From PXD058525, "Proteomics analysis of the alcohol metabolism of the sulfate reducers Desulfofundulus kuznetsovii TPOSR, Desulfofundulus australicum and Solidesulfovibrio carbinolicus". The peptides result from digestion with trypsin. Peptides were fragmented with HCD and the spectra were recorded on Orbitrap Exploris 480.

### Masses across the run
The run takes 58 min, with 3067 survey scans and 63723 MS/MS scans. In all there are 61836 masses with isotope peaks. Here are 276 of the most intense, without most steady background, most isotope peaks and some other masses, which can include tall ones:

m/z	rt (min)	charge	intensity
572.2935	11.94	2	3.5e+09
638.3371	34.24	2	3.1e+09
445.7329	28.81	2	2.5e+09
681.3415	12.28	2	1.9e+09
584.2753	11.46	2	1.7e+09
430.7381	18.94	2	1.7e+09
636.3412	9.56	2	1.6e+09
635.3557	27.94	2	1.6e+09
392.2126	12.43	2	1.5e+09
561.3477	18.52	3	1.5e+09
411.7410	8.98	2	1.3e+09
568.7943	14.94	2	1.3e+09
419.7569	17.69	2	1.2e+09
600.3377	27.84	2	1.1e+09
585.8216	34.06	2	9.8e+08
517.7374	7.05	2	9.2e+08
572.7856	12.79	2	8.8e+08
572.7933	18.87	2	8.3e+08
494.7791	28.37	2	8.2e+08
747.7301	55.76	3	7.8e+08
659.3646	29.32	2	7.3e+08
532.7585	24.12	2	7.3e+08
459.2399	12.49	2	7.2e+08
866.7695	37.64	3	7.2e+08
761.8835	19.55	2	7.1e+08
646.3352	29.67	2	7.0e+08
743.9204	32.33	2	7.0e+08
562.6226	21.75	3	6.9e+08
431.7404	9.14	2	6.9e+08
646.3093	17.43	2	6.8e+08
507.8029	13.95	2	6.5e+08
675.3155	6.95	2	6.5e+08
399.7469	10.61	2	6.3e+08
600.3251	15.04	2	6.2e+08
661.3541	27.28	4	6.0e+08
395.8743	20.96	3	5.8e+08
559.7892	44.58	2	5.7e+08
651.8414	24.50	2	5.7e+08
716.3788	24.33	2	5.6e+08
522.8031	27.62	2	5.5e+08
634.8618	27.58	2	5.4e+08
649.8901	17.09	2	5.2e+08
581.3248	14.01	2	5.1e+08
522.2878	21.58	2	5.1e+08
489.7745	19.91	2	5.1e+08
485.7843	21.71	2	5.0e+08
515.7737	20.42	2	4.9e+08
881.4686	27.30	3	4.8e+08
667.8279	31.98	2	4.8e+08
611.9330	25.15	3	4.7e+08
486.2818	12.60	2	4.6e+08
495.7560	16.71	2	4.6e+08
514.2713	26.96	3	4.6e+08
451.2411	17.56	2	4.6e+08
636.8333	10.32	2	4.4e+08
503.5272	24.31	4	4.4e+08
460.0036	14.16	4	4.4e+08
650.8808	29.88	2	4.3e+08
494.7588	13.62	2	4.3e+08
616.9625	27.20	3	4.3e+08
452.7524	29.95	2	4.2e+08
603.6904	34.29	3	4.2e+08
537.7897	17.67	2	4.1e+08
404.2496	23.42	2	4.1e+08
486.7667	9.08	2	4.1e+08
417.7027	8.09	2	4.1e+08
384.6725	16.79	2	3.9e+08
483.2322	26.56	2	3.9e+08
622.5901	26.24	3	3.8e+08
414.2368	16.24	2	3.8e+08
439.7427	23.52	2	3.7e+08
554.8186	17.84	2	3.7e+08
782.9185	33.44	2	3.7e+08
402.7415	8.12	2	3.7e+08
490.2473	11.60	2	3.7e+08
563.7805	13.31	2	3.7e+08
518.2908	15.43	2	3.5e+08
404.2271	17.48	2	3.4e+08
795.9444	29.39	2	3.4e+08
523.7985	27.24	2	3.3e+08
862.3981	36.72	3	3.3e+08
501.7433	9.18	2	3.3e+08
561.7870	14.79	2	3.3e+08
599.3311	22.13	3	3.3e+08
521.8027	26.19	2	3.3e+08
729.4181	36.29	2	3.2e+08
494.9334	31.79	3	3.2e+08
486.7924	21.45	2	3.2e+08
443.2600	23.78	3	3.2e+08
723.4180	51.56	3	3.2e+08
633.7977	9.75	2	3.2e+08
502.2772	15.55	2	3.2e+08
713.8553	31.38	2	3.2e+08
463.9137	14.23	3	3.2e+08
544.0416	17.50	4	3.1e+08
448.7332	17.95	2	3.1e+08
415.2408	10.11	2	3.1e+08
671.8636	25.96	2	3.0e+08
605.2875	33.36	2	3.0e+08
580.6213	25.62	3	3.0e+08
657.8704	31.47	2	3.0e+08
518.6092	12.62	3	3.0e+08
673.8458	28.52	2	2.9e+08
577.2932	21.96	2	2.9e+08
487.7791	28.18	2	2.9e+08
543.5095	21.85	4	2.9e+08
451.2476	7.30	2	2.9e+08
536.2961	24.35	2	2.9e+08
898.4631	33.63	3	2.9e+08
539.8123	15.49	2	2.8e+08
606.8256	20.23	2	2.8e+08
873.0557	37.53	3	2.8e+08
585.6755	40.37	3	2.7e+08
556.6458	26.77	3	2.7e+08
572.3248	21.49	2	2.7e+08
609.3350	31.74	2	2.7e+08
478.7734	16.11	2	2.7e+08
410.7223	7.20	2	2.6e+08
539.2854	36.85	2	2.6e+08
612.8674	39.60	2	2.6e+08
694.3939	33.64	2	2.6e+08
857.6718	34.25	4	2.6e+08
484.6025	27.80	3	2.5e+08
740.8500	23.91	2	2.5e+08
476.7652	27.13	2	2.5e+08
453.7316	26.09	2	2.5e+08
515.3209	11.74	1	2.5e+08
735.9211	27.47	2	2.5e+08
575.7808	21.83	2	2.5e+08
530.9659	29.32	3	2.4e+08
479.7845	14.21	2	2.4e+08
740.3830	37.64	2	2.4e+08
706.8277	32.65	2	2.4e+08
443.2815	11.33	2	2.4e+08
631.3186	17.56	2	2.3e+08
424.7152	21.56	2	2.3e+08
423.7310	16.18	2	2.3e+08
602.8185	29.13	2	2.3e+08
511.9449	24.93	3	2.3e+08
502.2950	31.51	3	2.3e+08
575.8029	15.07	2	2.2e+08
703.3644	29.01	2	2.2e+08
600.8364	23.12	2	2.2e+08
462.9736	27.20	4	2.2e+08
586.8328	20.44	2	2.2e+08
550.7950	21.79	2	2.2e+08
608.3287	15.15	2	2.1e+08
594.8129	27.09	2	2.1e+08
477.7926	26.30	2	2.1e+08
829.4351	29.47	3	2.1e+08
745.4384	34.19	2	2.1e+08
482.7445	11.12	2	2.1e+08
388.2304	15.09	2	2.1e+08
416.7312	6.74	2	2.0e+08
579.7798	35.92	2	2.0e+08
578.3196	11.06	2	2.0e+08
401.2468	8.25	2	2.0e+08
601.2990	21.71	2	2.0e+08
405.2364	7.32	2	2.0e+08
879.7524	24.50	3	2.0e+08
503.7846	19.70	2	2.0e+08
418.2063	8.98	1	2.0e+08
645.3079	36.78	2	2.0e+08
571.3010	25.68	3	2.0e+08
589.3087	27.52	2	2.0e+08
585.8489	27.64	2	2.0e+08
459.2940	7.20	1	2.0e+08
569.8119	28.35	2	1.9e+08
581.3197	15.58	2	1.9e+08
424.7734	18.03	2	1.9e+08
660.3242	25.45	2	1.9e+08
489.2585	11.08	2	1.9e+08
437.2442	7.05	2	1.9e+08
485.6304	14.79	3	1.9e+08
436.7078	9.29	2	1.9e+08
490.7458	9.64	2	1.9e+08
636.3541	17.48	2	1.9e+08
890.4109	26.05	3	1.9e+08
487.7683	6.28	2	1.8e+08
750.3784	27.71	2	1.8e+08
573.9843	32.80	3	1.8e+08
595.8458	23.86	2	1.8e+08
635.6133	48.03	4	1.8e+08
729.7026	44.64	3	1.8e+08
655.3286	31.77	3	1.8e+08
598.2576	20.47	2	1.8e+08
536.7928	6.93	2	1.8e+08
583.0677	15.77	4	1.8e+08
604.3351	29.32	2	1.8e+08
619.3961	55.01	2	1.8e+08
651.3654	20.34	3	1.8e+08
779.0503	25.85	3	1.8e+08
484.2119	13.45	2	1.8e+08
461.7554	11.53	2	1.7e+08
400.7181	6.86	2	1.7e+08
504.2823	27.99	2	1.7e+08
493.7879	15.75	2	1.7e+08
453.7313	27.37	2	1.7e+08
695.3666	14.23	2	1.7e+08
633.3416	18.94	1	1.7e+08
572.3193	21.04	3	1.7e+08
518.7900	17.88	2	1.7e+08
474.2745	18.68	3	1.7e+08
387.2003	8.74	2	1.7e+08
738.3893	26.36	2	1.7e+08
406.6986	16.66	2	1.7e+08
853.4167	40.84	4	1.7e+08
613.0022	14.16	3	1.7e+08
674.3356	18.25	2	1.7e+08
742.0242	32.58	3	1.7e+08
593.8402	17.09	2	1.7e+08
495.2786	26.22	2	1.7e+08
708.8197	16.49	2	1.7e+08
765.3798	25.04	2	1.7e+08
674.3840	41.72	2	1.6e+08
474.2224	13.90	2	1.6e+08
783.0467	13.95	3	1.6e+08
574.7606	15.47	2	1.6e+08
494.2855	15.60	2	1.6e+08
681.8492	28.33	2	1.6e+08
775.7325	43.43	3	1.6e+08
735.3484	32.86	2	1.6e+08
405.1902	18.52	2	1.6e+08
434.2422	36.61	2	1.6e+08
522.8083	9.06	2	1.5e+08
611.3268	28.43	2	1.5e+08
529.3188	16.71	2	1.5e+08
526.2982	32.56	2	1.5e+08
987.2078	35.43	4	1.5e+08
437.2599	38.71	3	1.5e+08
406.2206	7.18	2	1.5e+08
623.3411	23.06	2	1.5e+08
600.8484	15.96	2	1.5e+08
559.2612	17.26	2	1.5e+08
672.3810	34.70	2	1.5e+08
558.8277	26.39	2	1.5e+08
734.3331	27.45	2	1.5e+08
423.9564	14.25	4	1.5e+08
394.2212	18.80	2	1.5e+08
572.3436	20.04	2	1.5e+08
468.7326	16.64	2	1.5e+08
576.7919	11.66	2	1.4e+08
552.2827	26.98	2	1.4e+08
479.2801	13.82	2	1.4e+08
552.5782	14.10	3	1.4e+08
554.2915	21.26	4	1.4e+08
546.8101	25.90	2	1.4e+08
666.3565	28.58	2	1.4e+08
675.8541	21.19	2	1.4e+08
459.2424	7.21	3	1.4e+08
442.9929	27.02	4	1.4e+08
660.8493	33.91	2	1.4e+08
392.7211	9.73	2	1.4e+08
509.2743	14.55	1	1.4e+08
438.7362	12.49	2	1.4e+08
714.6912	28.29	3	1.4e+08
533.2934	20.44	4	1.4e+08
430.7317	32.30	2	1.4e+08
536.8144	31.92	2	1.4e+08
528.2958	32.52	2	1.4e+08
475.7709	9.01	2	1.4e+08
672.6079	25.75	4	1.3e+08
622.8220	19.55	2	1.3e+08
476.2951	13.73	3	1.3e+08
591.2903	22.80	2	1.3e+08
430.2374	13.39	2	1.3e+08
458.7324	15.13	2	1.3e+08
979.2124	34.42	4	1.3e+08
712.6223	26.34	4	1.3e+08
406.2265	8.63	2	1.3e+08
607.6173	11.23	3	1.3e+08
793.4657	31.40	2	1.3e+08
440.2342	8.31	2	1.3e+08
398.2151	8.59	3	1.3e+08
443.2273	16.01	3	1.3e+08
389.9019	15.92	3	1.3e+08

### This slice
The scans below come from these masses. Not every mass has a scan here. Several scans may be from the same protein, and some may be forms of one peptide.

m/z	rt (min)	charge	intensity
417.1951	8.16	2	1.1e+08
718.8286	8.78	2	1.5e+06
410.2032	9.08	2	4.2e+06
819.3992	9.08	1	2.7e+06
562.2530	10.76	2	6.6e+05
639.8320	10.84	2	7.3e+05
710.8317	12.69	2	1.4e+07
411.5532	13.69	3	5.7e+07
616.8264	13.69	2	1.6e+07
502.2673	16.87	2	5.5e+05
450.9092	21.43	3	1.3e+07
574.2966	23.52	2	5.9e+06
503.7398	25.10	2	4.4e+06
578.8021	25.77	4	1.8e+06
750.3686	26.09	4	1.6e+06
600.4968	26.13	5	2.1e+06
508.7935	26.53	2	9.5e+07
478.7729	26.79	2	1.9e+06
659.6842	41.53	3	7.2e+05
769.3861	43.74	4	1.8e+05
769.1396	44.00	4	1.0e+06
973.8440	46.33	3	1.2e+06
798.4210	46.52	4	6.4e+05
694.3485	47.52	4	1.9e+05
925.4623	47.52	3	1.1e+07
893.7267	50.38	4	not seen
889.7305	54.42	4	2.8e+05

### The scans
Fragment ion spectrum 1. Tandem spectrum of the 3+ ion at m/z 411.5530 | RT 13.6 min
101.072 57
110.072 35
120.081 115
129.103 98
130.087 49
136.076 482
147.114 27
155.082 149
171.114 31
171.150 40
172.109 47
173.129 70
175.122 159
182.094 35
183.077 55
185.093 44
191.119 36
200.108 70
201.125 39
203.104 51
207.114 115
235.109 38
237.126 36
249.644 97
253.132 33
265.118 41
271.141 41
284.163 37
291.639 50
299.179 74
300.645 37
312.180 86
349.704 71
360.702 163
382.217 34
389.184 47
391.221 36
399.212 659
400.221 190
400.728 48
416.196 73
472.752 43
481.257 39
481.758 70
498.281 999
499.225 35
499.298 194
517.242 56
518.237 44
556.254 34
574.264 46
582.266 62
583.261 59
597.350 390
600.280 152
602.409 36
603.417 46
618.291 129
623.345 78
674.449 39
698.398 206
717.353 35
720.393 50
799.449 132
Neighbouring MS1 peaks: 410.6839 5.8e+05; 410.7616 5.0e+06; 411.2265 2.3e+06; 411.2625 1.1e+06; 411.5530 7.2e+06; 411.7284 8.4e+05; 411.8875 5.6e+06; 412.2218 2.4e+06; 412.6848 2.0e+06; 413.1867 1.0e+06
Candidates, best first:
* QAAYTTVVSHR | 0.99
Interpreted peaks: 175.122 y1 | 312.180 y2 | 399.212 y3 | 200.108 y3++ | 498.281 y4 | 249.644 y4++ | 597.350 y5 | 299.179 y5++ | 698.398 y6 | 349.704 y6++ | 799.449 y7 | 481.758 y8++ | 271.141 b3 | 481.257 y4-NH3 | 391.221 y7-H2O++ | 472.752 y8-H2O++ | 182.094 b2-H2O | 183.077 b2-NH3 | 253.132 b3-H2O | 416.196 b4-H2O | 517.242 b5-H2O | 618.291 b6-H2O | 717.353 b7-H2O | 101.072 a1 | 172.109 a2 | 173.129 int TV-CO | 185.093 int TT-H2O | 201.125 int TV | 203.104 int TT | 207.114 int AY-CO | 235.109 int AY | 237.126 int YT-CO | 265.118 int YT | 110.072 immonium H | 136.076 immonium Y

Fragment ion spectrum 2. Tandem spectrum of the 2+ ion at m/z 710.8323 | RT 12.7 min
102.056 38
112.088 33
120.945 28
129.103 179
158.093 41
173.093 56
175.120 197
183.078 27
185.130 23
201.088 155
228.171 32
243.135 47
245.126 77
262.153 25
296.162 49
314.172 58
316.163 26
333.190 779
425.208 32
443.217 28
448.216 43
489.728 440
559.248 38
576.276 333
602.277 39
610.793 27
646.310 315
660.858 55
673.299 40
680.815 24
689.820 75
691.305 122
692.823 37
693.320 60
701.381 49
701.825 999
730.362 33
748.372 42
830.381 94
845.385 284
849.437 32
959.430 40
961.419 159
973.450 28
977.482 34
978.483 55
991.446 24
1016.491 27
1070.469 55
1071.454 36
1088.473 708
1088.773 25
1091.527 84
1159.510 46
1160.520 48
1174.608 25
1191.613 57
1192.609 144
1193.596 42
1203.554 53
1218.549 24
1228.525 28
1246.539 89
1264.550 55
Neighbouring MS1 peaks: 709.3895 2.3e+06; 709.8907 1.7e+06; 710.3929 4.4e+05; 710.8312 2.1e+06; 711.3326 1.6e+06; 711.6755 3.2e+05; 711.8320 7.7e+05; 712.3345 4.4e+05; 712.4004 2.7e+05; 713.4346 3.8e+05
Candidates, best first:
* EALEMRDQDASR | 0.99
Interpreted peaks: 175.120 y1 | 262.153 y2 | 333.190 y3 | 448.216 y4 | 576.276 y5 | 691.305 y6 | 489.728 y8++ | 610.793 y10++ | 646.310 y11++ | 201.088 b2 | 314.172 b3 | 443.217 b4 | 730.362 b6 | 845.385 b7 | 973.450 b8 | 1088.473 b9 | 1159.510 b10 | 1246.539 b11 | 158.093 y1-NH3 | 245.126 y2-NH3 | 316.163 y3-NH3 | 559.248 y5-NH3 | 673.299 y6-H2O | 830.381 y7-NH3 | 961.419 y8-NH3 | 1203.554 y10-NH3 | 602.277 y10-NH3++ | 183.078 b2-H2O | 296.162 b3-H2O | 425.208 b4-H2O | 1070.469 b9-H2O | 1071.454 b9-NH3 | 1228.525 b11-H2O | 102.056 a1 | 173.093 a2 | 1218.549 a11 | 701.825 prec-H2O++ | 185.130 int AL | 243.135 int LE | 112.088 immonium R-NH3 | 1160.520 b10 13C

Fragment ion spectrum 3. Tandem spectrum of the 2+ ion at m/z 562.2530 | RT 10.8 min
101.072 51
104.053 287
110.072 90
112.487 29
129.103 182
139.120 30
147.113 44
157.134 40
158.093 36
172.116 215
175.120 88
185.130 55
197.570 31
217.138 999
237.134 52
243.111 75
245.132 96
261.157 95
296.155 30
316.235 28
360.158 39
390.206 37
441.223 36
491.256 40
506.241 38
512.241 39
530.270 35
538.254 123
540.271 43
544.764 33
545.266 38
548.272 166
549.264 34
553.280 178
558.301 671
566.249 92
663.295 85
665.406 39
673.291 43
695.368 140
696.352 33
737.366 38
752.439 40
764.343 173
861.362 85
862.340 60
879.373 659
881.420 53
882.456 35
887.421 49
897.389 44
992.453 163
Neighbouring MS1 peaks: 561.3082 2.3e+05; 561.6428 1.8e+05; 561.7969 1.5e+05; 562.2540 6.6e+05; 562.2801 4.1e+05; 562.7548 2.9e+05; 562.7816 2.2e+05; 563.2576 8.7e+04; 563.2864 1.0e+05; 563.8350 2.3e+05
Candidates, best first:
* MIDTDGTENK | 0.99
Interpreted peaks: 147.113 y1 | 261.157 y2 | 548.272 y5 | 663.295 y6 | 764.343 y7 | 879.373 y8 | 992.453 y9 | 245.132 b2 | 360.158 b3 | 129.103 y1-H2O | 861.362 y8-H2O | 862.340 y8-NH3 | 217.138 a2 | 104.053 immonium M

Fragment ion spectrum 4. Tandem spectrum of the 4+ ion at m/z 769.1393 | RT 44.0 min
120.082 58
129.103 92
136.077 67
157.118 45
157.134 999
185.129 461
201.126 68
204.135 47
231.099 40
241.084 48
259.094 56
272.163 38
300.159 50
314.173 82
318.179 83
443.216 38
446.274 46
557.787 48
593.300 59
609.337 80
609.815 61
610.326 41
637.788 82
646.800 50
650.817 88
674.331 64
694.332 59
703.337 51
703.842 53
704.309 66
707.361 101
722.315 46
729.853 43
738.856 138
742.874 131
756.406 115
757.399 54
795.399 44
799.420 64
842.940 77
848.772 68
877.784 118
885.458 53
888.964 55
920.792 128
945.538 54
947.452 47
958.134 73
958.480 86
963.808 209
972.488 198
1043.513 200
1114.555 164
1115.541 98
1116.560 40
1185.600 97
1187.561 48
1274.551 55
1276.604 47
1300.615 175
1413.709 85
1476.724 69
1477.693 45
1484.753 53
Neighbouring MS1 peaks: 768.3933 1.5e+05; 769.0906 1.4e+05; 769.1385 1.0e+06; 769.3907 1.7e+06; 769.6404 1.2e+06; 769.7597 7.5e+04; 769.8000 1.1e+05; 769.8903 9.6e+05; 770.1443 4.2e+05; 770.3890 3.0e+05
Candidates, best first:
* AIEESGYRPGSEISLAIDAAASEFYKNGK | 0.99
Interpreted peaks: 204.135 y2 | 318.179 y3 | 446.274 y4 | 609.337 y5 | 756.406 y6 | 885.458 y7 | 972.488 y8 | 1043.513 y9 | 1114.555 y10 | 557.787 y10++ | 1185.600 y11 | 593.300 y11++ | 1300.615 y12 | 650.817 y12++ | 1413.709 y13 | 707.361 y13++ | 1484.753 y14 | 742.874 y14++ | 799.420 y15++ | 842.940 y16++ | 848.772 y24+++ | 877.784 y25+++ | 920.792 y26+++ | 963.808 y27+++ | 185.129 b2 | 314.173 b3 | 443.216 b4 | 1276.604 b12 | 1476.724 b14 | 738.856 b14++ | 795.399 b15++ | 129.103 y1-H2O | 729.853 b14-H2O++ | 157.134 a2 | 201.126 int IS | 231.099 int EE-CO | 241.084 int EE-H2O | 259.094 int EE | 272.163 int SLA | 300.159 int AID | 120.082 immonium F | 136.077 immonium Y

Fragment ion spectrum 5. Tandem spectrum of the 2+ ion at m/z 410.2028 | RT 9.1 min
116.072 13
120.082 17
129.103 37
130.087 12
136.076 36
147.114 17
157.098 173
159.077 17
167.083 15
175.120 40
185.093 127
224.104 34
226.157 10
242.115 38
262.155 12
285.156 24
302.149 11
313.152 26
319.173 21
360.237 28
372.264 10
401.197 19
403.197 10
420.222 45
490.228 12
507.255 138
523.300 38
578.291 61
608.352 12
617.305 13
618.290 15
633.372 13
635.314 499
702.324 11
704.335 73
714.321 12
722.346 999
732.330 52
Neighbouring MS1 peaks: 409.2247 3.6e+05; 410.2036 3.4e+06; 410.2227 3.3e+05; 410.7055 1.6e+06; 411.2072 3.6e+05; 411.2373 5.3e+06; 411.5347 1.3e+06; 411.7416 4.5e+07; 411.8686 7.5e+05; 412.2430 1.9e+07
Candidates, best first:
* PSGASTGSR | 0.99
Interpreted peaks: 175.120 y1 | 262.155 y2 | 319.173 y3 | 420.222 y4 | 507.255 y5 | 578.291 y6 | 635.314 y7 | 722.346 y8 | 185.093 b2 | 242.115 b3 | 313.152 b4 | 302.149 y3-NH3 | 403.197 y4-NH3 | 490.228 y5-NH3 | 617.305 y7-H2O | 618.290 y7-NH3 | 704.335 y8-H2O | 167.083 b2-H2O | 224.104 b3-H2O | 157.098 a2 | 285.156 a4 | 401.197 prec-H2O++ | 159.077 int AS

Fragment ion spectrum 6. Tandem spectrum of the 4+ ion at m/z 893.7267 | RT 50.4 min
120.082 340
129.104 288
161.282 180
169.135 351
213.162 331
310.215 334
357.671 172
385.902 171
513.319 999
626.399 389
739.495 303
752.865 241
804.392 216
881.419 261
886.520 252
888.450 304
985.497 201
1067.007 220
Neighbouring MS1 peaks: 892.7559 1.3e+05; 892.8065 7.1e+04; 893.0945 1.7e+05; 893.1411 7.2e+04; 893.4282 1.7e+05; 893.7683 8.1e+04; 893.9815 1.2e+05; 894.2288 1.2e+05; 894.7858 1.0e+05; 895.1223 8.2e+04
Candidates, best first:
* VLPVPMMNIINGGAHAPNNLDIQEFM[Oxidation]IIPLGAR | 0.45
* VLPVPM[Oxidation]MNIINGGAHAPNNLDIQEFMIIPLGAR | 0.05
* VLPVPMM[Oxidation]NIINGGAHAPNNLDIQEFMIIPLGAR | 0.05
* other | 0.45
Positional isomers that this scan does not fully resolve.
Interpreted peaks (best match): 513.319 y5 | 626.399 y6 | 739.495 y7 | 886.520 y8 | 213.162 b2 | 310.215 b3 | 120.082 immonium F

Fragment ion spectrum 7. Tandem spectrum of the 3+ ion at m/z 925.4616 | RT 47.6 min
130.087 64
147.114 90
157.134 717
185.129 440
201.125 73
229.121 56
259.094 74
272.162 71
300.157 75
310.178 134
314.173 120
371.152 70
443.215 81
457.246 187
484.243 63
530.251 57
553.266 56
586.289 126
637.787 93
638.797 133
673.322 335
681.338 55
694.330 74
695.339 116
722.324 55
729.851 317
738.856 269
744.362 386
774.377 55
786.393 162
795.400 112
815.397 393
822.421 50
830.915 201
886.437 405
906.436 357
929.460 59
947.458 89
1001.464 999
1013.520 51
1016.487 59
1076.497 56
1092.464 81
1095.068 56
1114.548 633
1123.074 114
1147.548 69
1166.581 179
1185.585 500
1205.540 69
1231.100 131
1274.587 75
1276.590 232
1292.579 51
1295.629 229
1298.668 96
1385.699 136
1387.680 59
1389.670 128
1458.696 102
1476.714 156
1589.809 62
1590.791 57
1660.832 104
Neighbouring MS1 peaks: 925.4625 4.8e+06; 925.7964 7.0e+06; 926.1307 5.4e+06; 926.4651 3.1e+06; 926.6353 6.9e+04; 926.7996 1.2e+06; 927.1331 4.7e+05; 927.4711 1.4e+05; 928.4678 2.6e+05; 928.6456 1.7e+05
Relative to scan 4, this peptide measures about 299.17 Da lighter. The peaks in common include scan 4's b2, b3, b4, b12, b14, b14++ and b15++. Moved by the same mass: scan 4's y4 to 147.114 (y1 here), y5 to 310.178 (y2 here), y6 to 457.246 (y3 here), y7 to 586.289 (y4 here), y8 to 673.322 (y5 here).
Candidates, best first:
* AIEESGYRPGSEISLAIDAAASEFYK | 0.99
Interpreted peaks: 147.114 y1 | 310.178 y2 | 457.246 y3 | 586.289 y4 | 673.322 y5 | 744.362 y6 | 815.397 y7 | 886.437 y8 | 1001.464 y9 | 1114.548 y10 | 1185.585 y11 | 1298.668 y12 | 1385.699 y13 | 1123.074 y21++ | 1166.581 y22++ | 1231.100 y23++ | 1295.629 y24++ | 185.129 b2 | 314.173 b3 | 443.215 b4 | 530.251 b5 | 906.436 b8 | 1147.548 b11 | 1276.590 b12 | 638.797 b12++ | 1389.670 b13 | 695.339 b13++ | 1476.714 b14 | 738.856 b14++ | 795.400 b15++ | 1660.832 b16 | 830.915 b16++ | 130.087 y1-NH3 | 1458.696 b14-H2O | 729.851 b14-H2O++ | 786.393 b15-H2O++ | 157.134 a2 | 1387.680 prec++ | 201.125 int IS | 229.121 int ID | 259.094 int EE | 272.162 int SLA | 300.157 int AID | 484.243 int PGSEI

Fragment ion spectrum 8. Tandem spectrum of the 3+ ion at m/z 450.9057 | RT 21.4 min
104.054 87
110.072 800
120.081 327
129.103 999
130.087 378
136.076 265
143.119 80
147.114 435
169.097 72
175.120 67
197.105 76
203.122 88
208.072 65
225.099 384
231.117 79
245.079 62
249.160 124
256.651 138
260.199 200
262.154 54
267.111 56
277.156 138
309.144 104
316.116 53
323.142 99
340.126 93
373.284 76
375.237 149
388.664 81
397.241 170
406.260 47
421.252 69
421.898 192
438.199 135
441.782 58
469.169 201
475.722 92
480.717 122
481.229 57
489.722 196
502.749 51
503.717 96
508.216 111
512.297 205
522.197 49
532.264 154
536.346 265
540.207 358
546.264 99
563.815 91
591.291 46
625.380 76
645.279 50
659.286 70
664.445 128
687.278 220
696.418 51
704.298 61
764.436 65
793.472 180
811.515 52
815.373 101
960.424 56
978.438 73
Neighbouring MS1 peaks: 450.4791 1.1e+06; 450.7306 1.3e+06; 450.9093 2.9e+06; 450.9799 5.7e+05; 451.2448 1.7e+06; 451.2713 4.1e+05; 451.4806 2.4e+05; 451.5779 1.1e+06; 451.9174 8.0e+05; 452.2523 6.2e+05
Candidates, best first:
* SHDEAFKYIIK | 0.90
Interpreted peaks: 147.114 y1 | 260.199 y2 | 373.284 y3 | 536.346 y4 | 664.445 y5 | 811.515 y6 | 406.260 y6++ | 441.782 y7++ | 563.815 y9++ | 421.898 y10+++ | 225.099 b2 | 340.126 b3 | 469.169 b4 | 540.207 b5 | 687.278 b6 | 815.373 b7 | 978.438 b8 | 489.722 b8++ | 546.264 b9++ | 129.103 y1-H2O | 130.087 y1-NH3 | 522.197 b5-H2O | 960.424 b8-H2O | 480.717 b8-H2O++ | 197.105 a2 | 659.286 a6 | 245.079 int DE | 249.160 int YI-CO | 277.156 int YI | 316.116 int DEA | 110.072 immonium H | 120.081 immonium F | 136.076 immonium Y
Probable co-eluting peptide: HEGPSHMVMPAIHLSR/4 at m/z 450.48, with 175.120 y1 | 262.154 y2 | 267.111 b2 | 375.237 y3 | 508.216 b5 | 512.297 y4 | 625.380 y5 | 645.279 b6 | 696.418 y6 | 793.472 y7

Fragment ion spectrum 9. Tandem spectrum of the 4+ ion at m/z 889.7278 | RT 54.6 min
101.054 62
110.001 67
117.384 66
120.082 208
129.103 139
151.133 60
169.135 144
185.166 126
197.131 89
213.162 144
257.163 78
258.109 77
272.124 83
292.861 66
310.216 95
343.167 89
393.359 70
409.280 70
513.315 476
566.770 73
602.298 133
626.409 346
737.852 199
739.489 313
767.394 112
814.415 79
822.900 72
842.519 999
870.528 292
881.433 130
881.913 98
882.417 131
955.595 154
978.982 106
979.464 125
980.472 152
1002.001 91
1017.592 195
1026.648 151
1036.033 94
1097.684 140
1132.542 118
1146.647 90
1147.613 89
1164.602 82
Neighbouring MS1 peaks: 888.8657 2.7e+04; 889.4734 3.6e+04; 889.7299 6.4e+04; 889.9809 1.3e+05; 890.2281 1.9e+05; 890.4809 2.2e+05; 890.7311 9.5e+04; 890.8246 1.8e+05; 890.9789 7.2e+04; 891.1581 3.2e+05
Candidates, best first:
* VLPVPMMNIINGGAHAPNNLDIQEFMIIPLGAR | 0.90
Interpreted peaks: 513.315 y5 | 257.163 y5++ | 626.409 y6 | 739.489 y7 | 870.528 y8 | 1017.592 y9 | 1146.647 y10 | 213.162 b2 | 310.216 b3 | 409.280 b4 | 185.166 a2 | 343.167 int NLD | 120.082 immonium F

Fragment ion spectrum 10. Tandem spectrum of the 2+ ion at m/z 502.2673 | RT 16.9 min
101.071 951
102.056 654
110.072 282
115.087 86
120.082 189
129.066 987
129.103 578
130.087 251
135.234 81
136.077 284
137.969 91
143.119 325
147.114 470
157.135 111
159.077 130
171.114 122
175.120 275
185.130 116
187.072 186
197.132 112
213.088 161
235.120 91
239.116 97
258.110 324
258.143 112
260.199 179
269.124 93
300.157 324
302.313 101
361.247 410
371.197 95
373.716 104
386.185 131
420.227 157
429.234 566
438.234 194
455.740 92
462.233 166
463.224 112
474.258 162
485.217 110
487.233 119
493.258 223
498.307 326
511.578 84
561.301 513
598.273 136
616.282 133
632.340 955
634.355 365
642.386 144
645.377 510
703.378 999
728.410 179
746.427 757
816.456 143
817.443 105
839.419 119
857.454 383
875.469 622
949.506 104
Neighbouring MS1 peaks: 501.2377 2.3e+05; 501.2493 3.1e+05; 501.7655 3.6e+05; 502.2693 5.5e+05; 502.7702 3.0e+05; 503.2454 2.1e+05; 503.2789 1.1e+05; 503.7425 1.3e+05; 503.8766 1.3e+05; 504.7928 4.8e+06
Candidates, best first:
* GAETFHTLK | 0.99
Interpreted peaks: 147.114 y1 | 260.199 y2 | 361.247 y3 | 498.307 y4 | 645.377 y5 | 746.427 y6 | 373.716 y6++ | 875.469 y7 | 438.234 y7++ | 129.066 b2 | 258.110 b3 | 129.103 y1-H2O | 130.087 y1-NH3 | 728.410 y6-H2O | 857.454 y7-H2O | 429.234 y7-H2O++ | 839.419 b8-H2O | 101.071 a2 | 493.258 prec-H2O++ | 239.116 int HT | 386.185 int TFH | 487.233 int TFHT | 102.056 immonium E | 110.072 immonium H | 120.082 immonium F

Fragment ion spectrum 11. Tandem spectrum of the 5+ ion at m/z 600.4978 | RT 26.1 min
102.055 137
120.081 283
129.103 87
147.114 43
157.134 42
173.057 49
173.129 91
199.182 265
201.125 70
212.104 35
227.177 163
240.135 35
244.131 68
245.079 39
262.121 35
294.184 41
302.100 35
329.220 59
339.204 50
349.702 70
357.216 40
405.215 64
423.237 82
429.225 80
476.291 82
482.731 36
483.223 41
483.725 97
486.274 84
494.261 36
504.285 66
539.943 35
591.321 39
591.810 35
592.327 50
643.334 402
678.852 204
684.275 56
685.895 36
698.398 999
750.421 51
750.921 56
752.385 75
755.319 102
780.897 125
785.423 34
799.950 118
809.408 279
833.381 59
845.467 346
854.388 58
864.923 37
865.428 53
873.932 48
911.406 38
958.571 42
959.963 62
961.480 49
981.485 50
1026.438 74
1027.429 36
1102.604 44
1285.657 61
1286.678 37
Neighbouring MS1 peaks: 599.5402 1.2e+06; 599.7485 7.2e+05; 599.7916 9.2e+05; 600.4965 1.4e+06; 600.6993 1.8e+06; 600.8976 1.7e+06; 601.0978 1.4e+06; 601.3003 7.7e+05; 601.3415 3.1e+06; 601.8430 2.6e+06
Candidates, best first:
* ILAADGHMTAVGDEGGFAPNLKSHDEAFK | 0.99
Interpreted peaks: 147.114 y1 | 294.184 y2 | 494.261 y4 | 833.381 y7 | 961.480 y8 | 1285.657 y11 | 643.334 y11++ | 429.225 y11+++ | 678.852 y12++ | 752.385 y13++ | 780.897 y14++ | 539.943 y15+++ | 873.932 y16++ | 959.963 y18++ | 227.177 b2 | 809.408 b8 | 981.485 b10 | 129.103 y1-H2O | 864.923 y16-H2O++ | 865.428 y16-NH3++ | 199.182 a2 | 262.121 int GGF | 302.100 int GDE | 329.220 int LKS | 102.055 immonium E | 120.081 immonium F
Probable co-eluting peptide: VGSLFPQQVAR/2 at m/z 601.34, with 244.131 b3 | 357.216 b4 | 504.285 b5 | 698.398 y6 | 845.467 y7 | 1102.604 y10

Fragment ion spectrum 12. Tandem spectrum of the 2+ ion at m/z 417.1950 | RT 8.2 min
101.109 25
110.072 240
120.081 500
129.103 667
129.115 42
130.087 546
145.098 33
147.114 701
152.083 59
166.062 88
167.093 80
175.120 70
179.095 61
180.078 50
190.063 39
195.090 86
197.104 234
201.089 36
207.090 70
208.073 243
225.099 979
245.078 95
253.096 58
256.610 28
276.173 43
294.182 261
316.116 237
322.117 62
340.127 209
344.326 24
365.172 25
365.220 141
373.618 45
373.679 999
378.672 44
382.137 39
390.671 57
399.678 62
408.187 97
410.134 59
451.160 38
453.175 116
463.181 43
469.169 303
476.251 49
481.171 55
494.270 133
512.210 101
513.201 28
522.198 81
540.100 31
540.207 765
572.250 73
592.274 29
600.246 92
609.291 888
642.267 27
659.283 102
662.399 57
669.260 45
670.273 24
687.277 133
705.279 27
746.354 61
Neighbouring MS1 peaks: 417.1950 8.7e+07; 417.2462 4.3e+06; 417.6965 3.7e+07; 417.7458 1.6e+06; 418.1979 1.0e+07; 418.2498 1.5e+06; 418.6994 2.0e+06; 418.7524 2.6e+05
Compared with scan 8, the neutral mass is about 517.32 Da lighter. Shared peaks include that scan's b2, b3, b4, b5, b6 and y1.
Candidates, best first:
* SHDEAFK | 0.99
Interpreted peaks: 147.114 y1 | 294.182 y2 | 365.220 y3 | 609.291 y5 | 746.354 y6 | 373.679 y6++ | 225.099 b2 | 340.127 b3 | 469.169 b4 | 540.207 b5 | 687.277 b6 | 129.103 y1-H2O | 130.087 y1-NH3 | 276.173 y2-H2O | 476.251 y4-H2O | 207.090 b2-H2O | 322.117 b3-H2O | 451.160 b4-H2O | 522.198 b5-H2O | 669.260 b6-H2O | 197.104 a2 | 512.210 a5 | 659.283 a6 | 408.187 prec-H2O++ | 201.089 int EA | 245.078 int DE | 253.096 int HD | 316.116 int DEA | 382.137 int HDE | 453.175 int HDEA | 463.181 int DEAF | 101.109 immonium K | 110.072 immonium H | 120.081 immonium F

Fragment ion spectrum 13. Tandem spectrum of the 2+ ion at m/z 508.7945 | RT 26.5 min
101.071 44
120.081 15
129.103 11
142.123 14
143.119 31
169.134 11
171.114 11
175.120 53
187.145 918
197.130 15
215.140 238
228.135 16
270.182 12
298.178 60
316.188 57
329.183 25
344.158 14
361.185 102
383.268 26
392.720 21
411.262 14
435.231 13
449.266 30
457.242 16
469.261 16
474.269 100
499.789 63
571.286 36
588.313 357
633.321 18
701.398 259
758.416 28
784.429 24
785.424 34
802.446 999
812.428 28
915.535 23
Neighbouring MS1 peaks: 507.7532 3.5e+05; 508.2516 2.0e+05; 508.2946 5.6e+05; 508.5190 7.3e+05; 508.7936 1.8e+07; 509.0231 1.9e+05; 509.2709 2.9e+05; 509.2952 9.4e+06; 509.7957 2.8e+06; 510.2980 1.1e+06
Candidates, best first:
* TLTLNLGER | 0.99
Interpreted peaks: 175.120 y1 | 361.185 y3 | 474.269 y4 | 588.313 y5 | 701.398 y6 | 802.446 y7 | 915.535 y8 | 215.140 b2 | 316.188 b3 | 344.158 y3-NH3 | 457.242 y4-NH3 | 571.286 y5-NH3 | 784.429 y7-H2O | 785.424 y7-NH3 | 392.720 y7-H2O++ | 449.266 y8-H2O++ | 197.130 b2-H2O | 298.178 b3-H2O | 411.262 b4-H2O | 187.145 a2 | 499.789 prec-H2O++ | 143.119 int LG-CO | 171.114 int LG | 228.135 int LN | 329.183 int TLN

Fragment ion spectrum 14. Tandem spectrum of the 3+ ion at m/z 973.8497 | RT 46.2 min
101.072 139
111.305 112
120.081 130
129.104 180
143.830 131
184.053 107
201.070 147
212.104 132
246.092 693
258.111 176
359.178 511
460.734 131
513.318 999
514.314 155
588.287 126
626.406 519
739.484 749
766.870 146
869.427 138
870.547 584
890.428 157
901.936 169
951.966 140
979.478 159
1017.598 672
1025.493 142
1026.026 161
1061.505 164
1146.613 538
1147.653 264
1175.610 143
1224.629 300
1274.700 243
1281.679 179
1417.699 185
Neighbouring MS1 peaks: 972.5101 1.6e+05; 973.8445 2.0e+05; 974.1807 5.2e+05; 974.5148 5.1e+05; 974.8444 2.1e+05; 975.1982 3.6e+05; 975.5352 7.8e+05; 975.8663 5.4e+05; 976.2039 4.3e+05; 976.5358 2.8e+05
Compared with scan 9, this peptide measures about 636.35 Da lighter. Shared peaks include scan 9's y5, y6, y7 and y9.
Candidates, best first:
* MNIINGGAHAPNNLDIQEFMIIPLGAR | 0.99
Interpreted peaks: 513.318 y5 | 626.406 y6 | 739.484 y7 | 1017.598 y9 | 1274.700 y11 | 1224.629 y23++ | 246.092 b2 | 359.178 b3 | 979.478 b10 | 1417.699 b14 | 766.870 b15++ | 951.966 b18++ | 1025.493 b19++ | 890.428 b9-H2O | 212.104 int PN | 258.111 int QE | 101.072 immonium Q | 120.081 immonium F

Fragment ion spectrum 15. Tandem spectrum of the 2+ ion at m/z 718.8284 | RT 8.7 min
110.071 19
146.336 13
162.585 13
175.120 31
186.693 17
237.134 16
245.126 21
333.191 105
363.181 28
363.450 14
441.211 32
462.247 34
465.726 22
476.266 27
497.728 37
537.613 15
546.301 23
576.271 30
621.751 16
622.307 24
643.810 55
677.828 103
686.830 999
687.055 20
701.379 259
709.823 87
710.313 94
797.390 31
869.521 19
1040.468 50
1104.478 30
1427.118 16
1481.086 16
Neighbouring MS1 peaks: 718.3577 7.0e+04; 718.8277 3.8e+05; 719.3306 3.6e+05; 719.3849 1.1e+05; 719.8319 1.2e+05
Against scan 2, this peptide measures about 15.99 Da heavier. Recurring here: scan 2's y1, y3 and y5. Shifted by that mass, divided by the ion's charge: scan 2's b9 to 1104.478, y8++ to 497.728.
Candidates, best first:
* EALEM[Oxidation]RDQDASR | 0.90
Interpreted peaks: 175.120 y1 | 333.191 y3 | 576.271 y5 | 497.728 y8++ | 1104.478 b9 | 245.126 y2-NH3 | 465.726 y8-CH4SO++ | 797.390 b7-CH4SO | 1040.468 b9-CH4SO | 686.830 prec-CH4SO++ | 709.823 prec-H2O++ | 710.313 prec-NH3++

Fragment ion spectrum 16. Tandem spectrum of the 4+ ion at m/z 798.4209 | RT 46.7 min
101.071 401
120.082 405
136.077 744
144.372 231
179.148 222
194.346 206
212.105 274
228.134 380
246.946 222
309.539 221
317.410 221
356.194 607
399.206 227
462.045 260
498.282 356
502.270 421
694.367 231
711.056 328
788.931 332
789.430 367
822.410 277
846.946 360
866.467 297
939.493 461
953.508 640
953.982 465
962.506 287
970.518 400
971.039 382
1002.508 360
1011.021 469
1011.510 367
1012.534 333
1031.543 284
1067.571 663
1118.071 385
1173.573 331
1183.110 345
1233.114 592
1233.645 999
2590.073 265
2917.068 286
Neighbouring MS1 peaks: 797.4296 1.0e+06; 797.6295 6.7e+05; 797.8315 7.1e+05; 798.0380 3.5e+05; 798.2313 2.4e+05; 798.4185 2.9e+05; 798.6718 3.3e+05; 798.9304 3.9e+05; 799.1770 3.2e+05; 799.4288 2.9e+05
Candidates, best first:
* LNQIGTVTETLDTIEMAKQAAYTTVVSHR | 0.90
Interpreted peaks: 399.206 y3 | 498.282 y4 | 962.506 y8 | 953.508 y17++ | 1011.021 y18++ | 1067.571 y19++ | 1118.071 y20++ | 1233.114 y22++ | 822.410 y22+++ | 228.134 b2 | 356.194 b3 | 1002.508 y18-NH3++ | 1173.573 y21-H2O++ | 939.493 b9-NH3 | 101.071 immonium Q | 136.077 immonium Y

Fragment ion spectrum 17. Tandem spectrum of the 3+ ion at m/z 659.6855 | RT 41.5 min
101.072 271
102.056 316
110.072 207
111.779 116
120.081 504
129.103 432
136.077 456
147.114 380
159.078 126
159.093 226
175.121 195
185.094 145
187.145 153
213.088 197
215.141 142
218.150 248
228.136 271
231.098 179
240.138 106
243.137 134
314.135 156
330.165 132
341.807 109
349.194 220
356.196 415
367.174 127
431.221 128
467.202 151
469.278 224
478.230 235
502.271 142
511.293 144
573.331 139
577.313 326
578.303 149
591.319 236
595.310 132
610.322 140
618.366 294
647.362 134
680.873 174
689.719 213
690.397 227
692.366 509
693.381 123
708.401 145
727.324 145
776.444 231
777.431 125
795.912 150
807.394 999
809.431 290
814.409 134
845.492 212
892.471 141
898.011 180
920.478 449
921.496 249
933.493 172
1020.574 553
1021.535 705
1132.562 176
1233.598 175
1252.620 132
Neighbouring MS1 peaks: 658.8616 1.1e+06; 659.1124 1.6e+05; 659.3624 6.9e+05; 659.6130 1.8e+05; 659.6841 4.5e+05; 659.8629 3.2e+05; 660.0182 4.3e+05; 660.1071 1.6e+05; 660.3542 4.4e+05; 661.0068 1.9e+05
Candidates, best first:
* LNQIGTVTETLDTIEMAK | 0.99
Interpreted peaks: 147.114 y1 | 218.150 y2 | 349.194 y3 | 478.230 y4 | 591.319 y5 | 692.366 y6 | 807.394 y7 | 920.478 y8 | 1021.535 y9 | 228.136 b2 | 356.196 b3 | 469.278 b4 | 129.103 y1-H2O | 1132.562 y10-H2O | 1233.598 y11-H2O | 610.322 b6-NH3 | 708.401 b7-H2O | 330.165 int VTE | 101.072 immonium Q | 102.056 immonium E

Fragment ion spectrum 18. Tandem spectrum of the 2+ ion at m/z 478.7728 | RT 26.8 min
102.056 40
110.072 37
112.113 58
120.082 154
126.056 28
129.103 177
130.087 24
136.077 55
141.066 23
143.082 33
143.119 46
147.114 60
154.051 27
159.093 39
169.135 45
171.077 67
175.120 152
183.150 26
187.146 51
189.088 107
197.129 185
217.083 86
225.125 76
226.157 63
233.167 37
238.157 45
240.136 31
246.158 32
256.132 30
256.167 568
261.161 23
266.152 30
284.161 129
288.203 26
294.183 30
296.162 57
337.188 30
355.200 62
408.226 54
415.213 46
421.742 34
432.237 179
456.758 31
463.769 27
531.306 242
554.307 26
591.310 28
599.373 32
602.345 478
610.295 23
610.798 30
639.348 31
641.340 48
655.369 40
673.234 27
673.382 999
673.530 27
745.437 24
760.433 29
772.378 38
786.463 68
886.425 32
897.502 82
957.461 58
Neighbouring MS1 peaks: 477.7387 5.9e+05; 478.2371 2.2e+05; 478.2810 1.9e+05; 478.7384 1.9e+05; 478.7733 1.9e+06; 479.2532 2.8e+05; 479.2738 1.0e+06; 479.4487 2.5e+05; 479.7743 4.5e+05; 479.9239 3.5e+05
Candidates, best first:
* ST[Dehydrated]IAAVWAR | 0.55
* S[Dehydrated]TIAAVWAR | 0.35
Positional isomers that this scan does not fully resolve.
Interpreted peaks (best match): 175.120 y1 | 246.158 y2 | 432.237 y3 | 531.306 y4 | 266.152 y4++ | 602.345 y5 | 673.382 y6 | 786.463 y7 | 171.077 b2 | 284.161 b3 | 355.200 b4 | 415.213 y3-NH3 | 408.226 b5-H2O | 143.082 a2 | 256.167 a3 | 169.135 int T[Dehydrated]I-CO | 197.129 int T[Dehydrated]I | 159.093 immonium W

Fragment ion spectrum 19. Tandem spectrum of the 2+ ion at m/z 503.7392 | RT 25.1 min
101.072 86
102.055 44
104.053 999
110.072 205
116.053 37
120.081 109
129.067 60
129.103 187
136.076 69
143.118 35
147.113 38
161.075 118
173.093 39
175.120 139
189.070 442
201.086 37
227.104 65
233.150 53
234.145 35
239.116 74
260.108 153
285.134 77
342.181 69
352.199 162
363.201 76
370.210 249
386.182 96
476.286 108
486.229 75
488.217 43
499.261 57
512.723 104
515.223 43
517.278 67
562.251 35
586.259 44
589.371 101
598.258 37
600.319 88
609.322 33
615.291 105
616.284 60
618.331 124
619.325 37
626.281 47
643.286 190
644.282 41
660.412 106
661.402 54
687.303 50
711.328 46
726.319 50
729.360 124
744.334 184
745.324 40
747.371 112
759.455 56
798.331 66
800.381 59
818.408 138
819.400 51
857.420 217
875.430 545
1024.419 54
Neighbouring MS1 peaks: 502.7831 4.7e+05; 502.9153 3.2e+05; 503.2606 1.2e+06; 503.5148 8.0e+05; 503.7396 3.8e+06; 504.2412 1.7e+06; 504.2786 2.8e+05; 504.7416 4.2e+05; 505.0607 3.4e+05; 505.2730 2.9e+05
Candidates, best first:
* MGAETFHTL | 0.99
Interpreted peaks: 233.150 y2 | 370.210 y3 | 517.278 y4 | 618.331 y5 | 747.371 y6 | 818.408 y7 | 875.430 y8 | 189.070 b2 | 260.108 b3 | 352.199 y3-H2O | 600.319 y5-H2O | 729.360 y6-H2O | 857.420 y8-H2O | 161.075 a2 | 101.072 int GA-CO | 129.067 int GA | 239.116 int HT | 285.134 int FH | 386.182 int TFH | 102.055 immonium E | 104.053 immonium M | 110.072 immonium H | 120.081 immonium F

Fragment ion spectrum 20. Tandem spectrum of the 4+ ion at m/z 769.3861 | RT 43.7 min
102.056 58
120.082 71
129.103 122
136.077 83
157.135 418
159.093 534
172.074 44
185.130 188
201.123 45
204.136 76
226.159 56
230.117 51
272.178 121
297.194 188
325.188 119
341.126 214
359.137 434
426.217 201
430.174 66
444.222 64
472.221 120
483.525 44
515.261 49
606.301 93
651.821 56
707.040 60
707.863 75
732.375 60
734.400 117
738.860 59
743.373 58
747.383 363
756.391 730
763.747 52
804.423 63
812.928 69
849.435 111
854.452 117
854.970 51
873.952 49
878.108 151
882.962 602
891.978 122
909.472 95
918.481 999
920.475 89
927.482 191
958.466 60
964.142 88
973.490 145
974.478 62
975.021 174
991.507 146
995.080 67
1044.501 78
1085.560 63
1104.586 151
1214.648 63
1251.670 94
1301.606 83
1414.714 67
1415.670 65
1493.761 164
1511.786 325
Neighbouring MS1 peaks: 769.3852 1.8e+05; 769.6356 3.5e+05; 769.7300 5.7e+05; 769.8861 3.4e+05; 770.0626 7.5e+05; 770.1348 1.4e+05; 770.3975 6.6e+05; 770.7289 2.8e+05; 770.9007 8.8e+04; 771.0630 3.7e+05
Relative to scan 4, the neutral mass is about 0.99 Da heavier. Recurring here: scan 4's b2, b14++ and y2. Shifted by that mass, divided by the ion's charge: scan 4's y9 to 1044.501, y12 to 1301.606, y13 to 1414.714, y13++ to 707.863, y14++ to 743.373.
Candidates, best first:
* AIEESGYRPGSEISLAIDAAASEFYKN[Deamidated]GK | 0.65
* other | 0.35
Interpreted peaks: 204.136 y2 | 1044.501 y9 | 1301.606 y12 | 1414.714 y13 | 707.863 y13++ | 743.373 y14++ | 878.108 y25+++ | 964.142 y27+++ | 185.130 b2 | 738.860 b14++ | 129.103 y1-H2O | 157.135 a2 | 102.056 immonium E | 120.082 immonium F | 136.077 immonium Y

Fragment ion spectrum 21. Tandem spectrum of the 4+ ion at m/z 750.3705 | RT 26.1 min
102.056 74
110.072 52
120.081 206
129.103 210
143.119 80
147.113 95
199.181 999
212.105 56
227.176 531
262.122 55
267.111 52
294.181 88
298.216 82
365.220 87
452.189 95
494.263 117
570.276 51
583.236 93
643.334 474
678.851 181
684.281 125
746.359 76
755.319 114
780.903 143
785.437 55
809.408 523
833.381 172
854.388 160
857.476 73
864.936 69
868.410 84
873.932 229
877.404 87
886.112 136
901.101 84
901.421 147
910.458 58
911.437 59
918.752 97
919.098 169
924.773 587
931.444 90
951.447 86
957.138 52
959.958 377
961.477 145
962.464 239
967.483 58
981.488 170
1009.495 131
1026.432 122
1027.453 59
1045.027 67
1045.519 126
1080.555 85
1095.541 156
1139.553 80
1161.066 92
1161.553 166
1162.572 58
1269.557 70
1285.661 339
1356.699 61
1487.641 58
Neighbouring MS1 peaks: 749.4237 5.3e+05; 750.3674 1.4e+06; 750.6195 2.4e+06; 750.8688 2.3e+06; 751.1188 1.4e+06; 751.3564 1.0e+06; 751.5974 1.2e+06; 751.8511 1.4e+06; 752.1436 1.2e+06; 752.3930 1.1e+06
Same neutral mass as scan 11, in a different charge state and at about the same time. Recurring here: that scan's y7, y8, y11, y11++, y12++, y14++, y16++ and y18++.
Candidates, best first:
* ILAADGHMTAVGDEGGFAPNLKSHDEAFK | 0.99
Interpreted peaks: 147.113 y1 | 294.181 y2 | 365.220 y3 | 494.263 y4 | 746.359 y6 | 833.381 y7 | 961.477 y8 | 1285.661 y11 | 643.334 y11++ | 1356.699 y12 | 678.851 y12++ | 780.903 y14++ | 873.932 y16++ | 931.444 y17++ | 959.958 y18++ | 1009.495 y19++ | 1045.027 y20++ | 1095.541 y21++ | 1161.066 y22++ | 877.404 y25+++ | 901.101 y26+++ | 924.773 y27+++ | 962.464 y28+++ | 227.176 b2 | 298.216 b3 | 809.408 b8 | 910.458 b9 | 981.488 b10 | 1080.555 b11 | 951.447 b28+++ | 129.103 y1-H2O | 864.936 y16-H2O++ | 199.181 a2 | 212.105 int PN | 262.122 int GGF | 102.056 immonium E | 110.072 immonium H | 120.081 immonium F

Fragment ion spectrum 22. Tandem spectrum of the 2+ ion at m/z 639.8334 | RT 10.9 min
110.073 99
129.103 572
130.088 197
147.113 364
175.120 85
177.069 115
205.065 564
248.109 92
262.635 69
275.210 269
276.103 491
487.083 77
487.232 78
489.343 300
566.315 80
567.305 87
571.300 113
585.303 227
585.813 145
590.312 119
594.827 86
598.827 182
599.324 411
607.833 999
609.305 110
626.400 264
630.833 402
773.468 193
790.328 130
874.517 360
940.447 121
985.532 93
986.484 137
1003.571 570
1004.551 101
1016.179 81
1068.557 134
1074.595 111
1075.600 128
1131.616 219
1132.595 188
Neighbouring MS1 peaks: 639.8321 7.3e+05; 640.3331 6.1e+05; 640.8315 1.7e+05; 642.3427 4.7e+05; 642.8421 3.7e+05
Candidates, best first:
* M[Oxidation]GAETFHTLKK | 0.99
Interpreted peaks: 147.113 y1 | 275.210 y2 | 489.343 y4 | 626.400 y5 | 773.468 y6 | 874.517 y7 | 1003.571 y8 | 1074.595 y9 | 1131.616 y10 | 566.315 y10++ | 205.065 b2 | 276.103 b3 | 790.328 b7 | 129.103 y1-H2O | 130.088 y1-NH3 | 1068.557 b10-CH4SO | 177.069 a2 | 248.109 a3 | 607.833 prec-CH4SO++ | 630.833 prec-H2O++ | 487.232 int TFHT | 110.073 immonium H | 1075.600 y9 13C

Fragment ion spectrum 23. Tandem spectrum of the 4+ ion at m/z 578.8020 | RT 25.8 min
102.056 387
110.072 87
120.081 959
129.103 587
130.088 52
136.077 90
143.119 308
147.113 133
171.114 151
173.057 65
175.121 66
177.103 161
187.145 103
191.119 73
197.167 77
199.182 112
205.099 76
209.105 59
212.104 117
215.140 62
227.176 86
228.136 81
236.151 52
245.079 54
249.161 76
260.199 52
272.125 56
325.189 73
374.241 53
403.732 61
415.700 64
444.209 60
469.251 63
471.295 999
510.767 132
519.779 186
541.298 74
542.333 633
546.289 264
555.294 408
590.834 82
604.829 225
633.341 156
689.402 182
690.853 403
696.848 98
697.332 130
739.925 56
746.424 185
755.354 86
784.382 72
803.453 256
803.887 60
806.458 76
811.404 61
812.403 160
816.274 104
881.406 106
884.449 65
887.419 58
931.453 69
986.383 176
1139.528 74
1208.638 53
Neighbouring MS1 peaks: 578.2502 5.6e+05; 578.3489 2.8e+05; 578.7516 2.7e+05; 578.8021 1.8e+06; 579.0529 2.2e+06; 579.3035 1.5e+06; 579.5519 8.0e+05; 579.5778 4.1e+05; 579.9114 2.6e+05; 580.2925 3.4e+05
Candidates, best first:
* KILAADGHMTAVGDEGGFAPNLK | 0.99
Interpreted peaks: 147.113 y1 | 260.199 y2 | 374.241 y3 | 471.295 y4 | 236.151 y4++ | 542.333 y5 | 689.402 y6 | 746.424 y7 | 803.453 y8 | 806.458 b8 | 403.732 b8++ | 469.251 b9++ | 519.779 b10++ | 555.294 b11++ | 1208.638 b12 | 604.829 b12++ | 633.341 b13++ | 690.853 b14++ | 812.403 b17++ | 129.103 y1-H2O | 130.088 y1-NH3 | 510.767 b10-H2O++ | 546.289 b11-H2O++ | 803.887 b17-NH3++ | 143.119 int AV-CO | 171.114 int AV | 173.057 int DG | 177.103 int GF-CO | 199.182 int IL-CO | 205.099 int GF | 212.104 int PN | 227.176 int IL | 228.136 int NL | 245.079 int DE | 272.125 int VGD | 325.189 int PNL | 102.056 immonium E | 110.072 immonium H | 120.081 immonium F

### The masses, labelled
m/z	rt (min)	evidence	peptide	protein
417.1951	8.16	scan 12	SHDEAFK	eno
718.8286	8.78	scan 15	EALEM[Oxidation]RDQDASR	eno
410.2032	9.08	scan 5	PSGASTGSR	eno
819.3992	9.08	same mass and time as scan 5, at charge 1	PSGASTGSR	eno
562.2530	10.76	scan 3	MIDTDGTENK	eno
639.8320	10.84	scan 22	M[Oxidation]GAETFHTLKK	eno
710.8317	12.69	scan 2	EALEMRDQDASR	eno
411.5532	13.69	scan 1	QAAYTTVVSHR	eno
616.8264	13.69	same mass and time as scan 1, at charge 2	QAAYTTVVSHR	eno
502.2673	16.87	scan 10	GAETFHTLK	eno
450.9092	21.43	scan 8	SHDEAFKYIIK	eno
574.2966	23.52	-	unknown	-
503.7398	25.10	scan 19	MGAETFHTL	eno
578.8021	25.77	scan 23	KILAADGHMTAVGDEGGFAPNLK	eno
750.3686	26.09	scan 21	ILAADGHMTAVGDEGGFAPNLKSHDEAFK	eno
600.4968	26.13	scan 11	ILAADGHMTAVGDEGGFAPNLKSHDEAFK	eno
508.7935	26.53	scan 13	TLTLNLGER	eno
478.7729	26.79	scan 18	ST[Dehydrated]IAAVWAR (site uncertain)	eno
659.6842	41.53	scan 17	LNQIGTVTETLDTIEMAK	eno
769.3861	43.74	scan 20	AIEESGYRPGSEISLAIDAAASEFYKN[Deamidated]GK (uncertain)	eno, if the peptide is right
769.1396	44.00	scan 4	AIEESGYRPGSEISLAIDAAASEFYKNGK	eno
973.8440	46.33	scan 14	MNIINGGAHAPNNLDIQEFMIIPLGAR	eno
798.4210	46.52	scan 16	LNQIGTVTETLDTIEMAKQAAYTTVVSHR	eno
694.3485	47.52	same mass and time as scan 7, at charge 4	AIEESGYRPGSEISLAIDAAASEFYK	eno
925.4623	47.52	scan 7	AIEESGYRPGSEISLAIDAAASEFYK	eno
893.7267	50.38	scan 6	VLPVPMMNIINGGAHAPNNLDIQEFM[Oxidation]IIPLGAR (only a guess)	eno, if the peptide is right
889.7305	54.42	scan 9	VLPVPMMNIINGGAHAPNNLDIQEFMIIPLGAR	eno

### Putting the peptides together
- Scans 1, 2, 3, 4, 5, 7, 8, 9, 10, 11, 12, 13, 14, 15, 16, 17, 18, 19, 21, 22 and 23: 19 peptides of Enolase (eno, A0A4P6HMR9, Solidesulfovibrio carbinolicus). These scans cover residues 2-10, 38-58, 94-103, 141-173, 181-253, 298-306 and 338-366 of its 436 residues. Scans 6 and 20 may belong here too.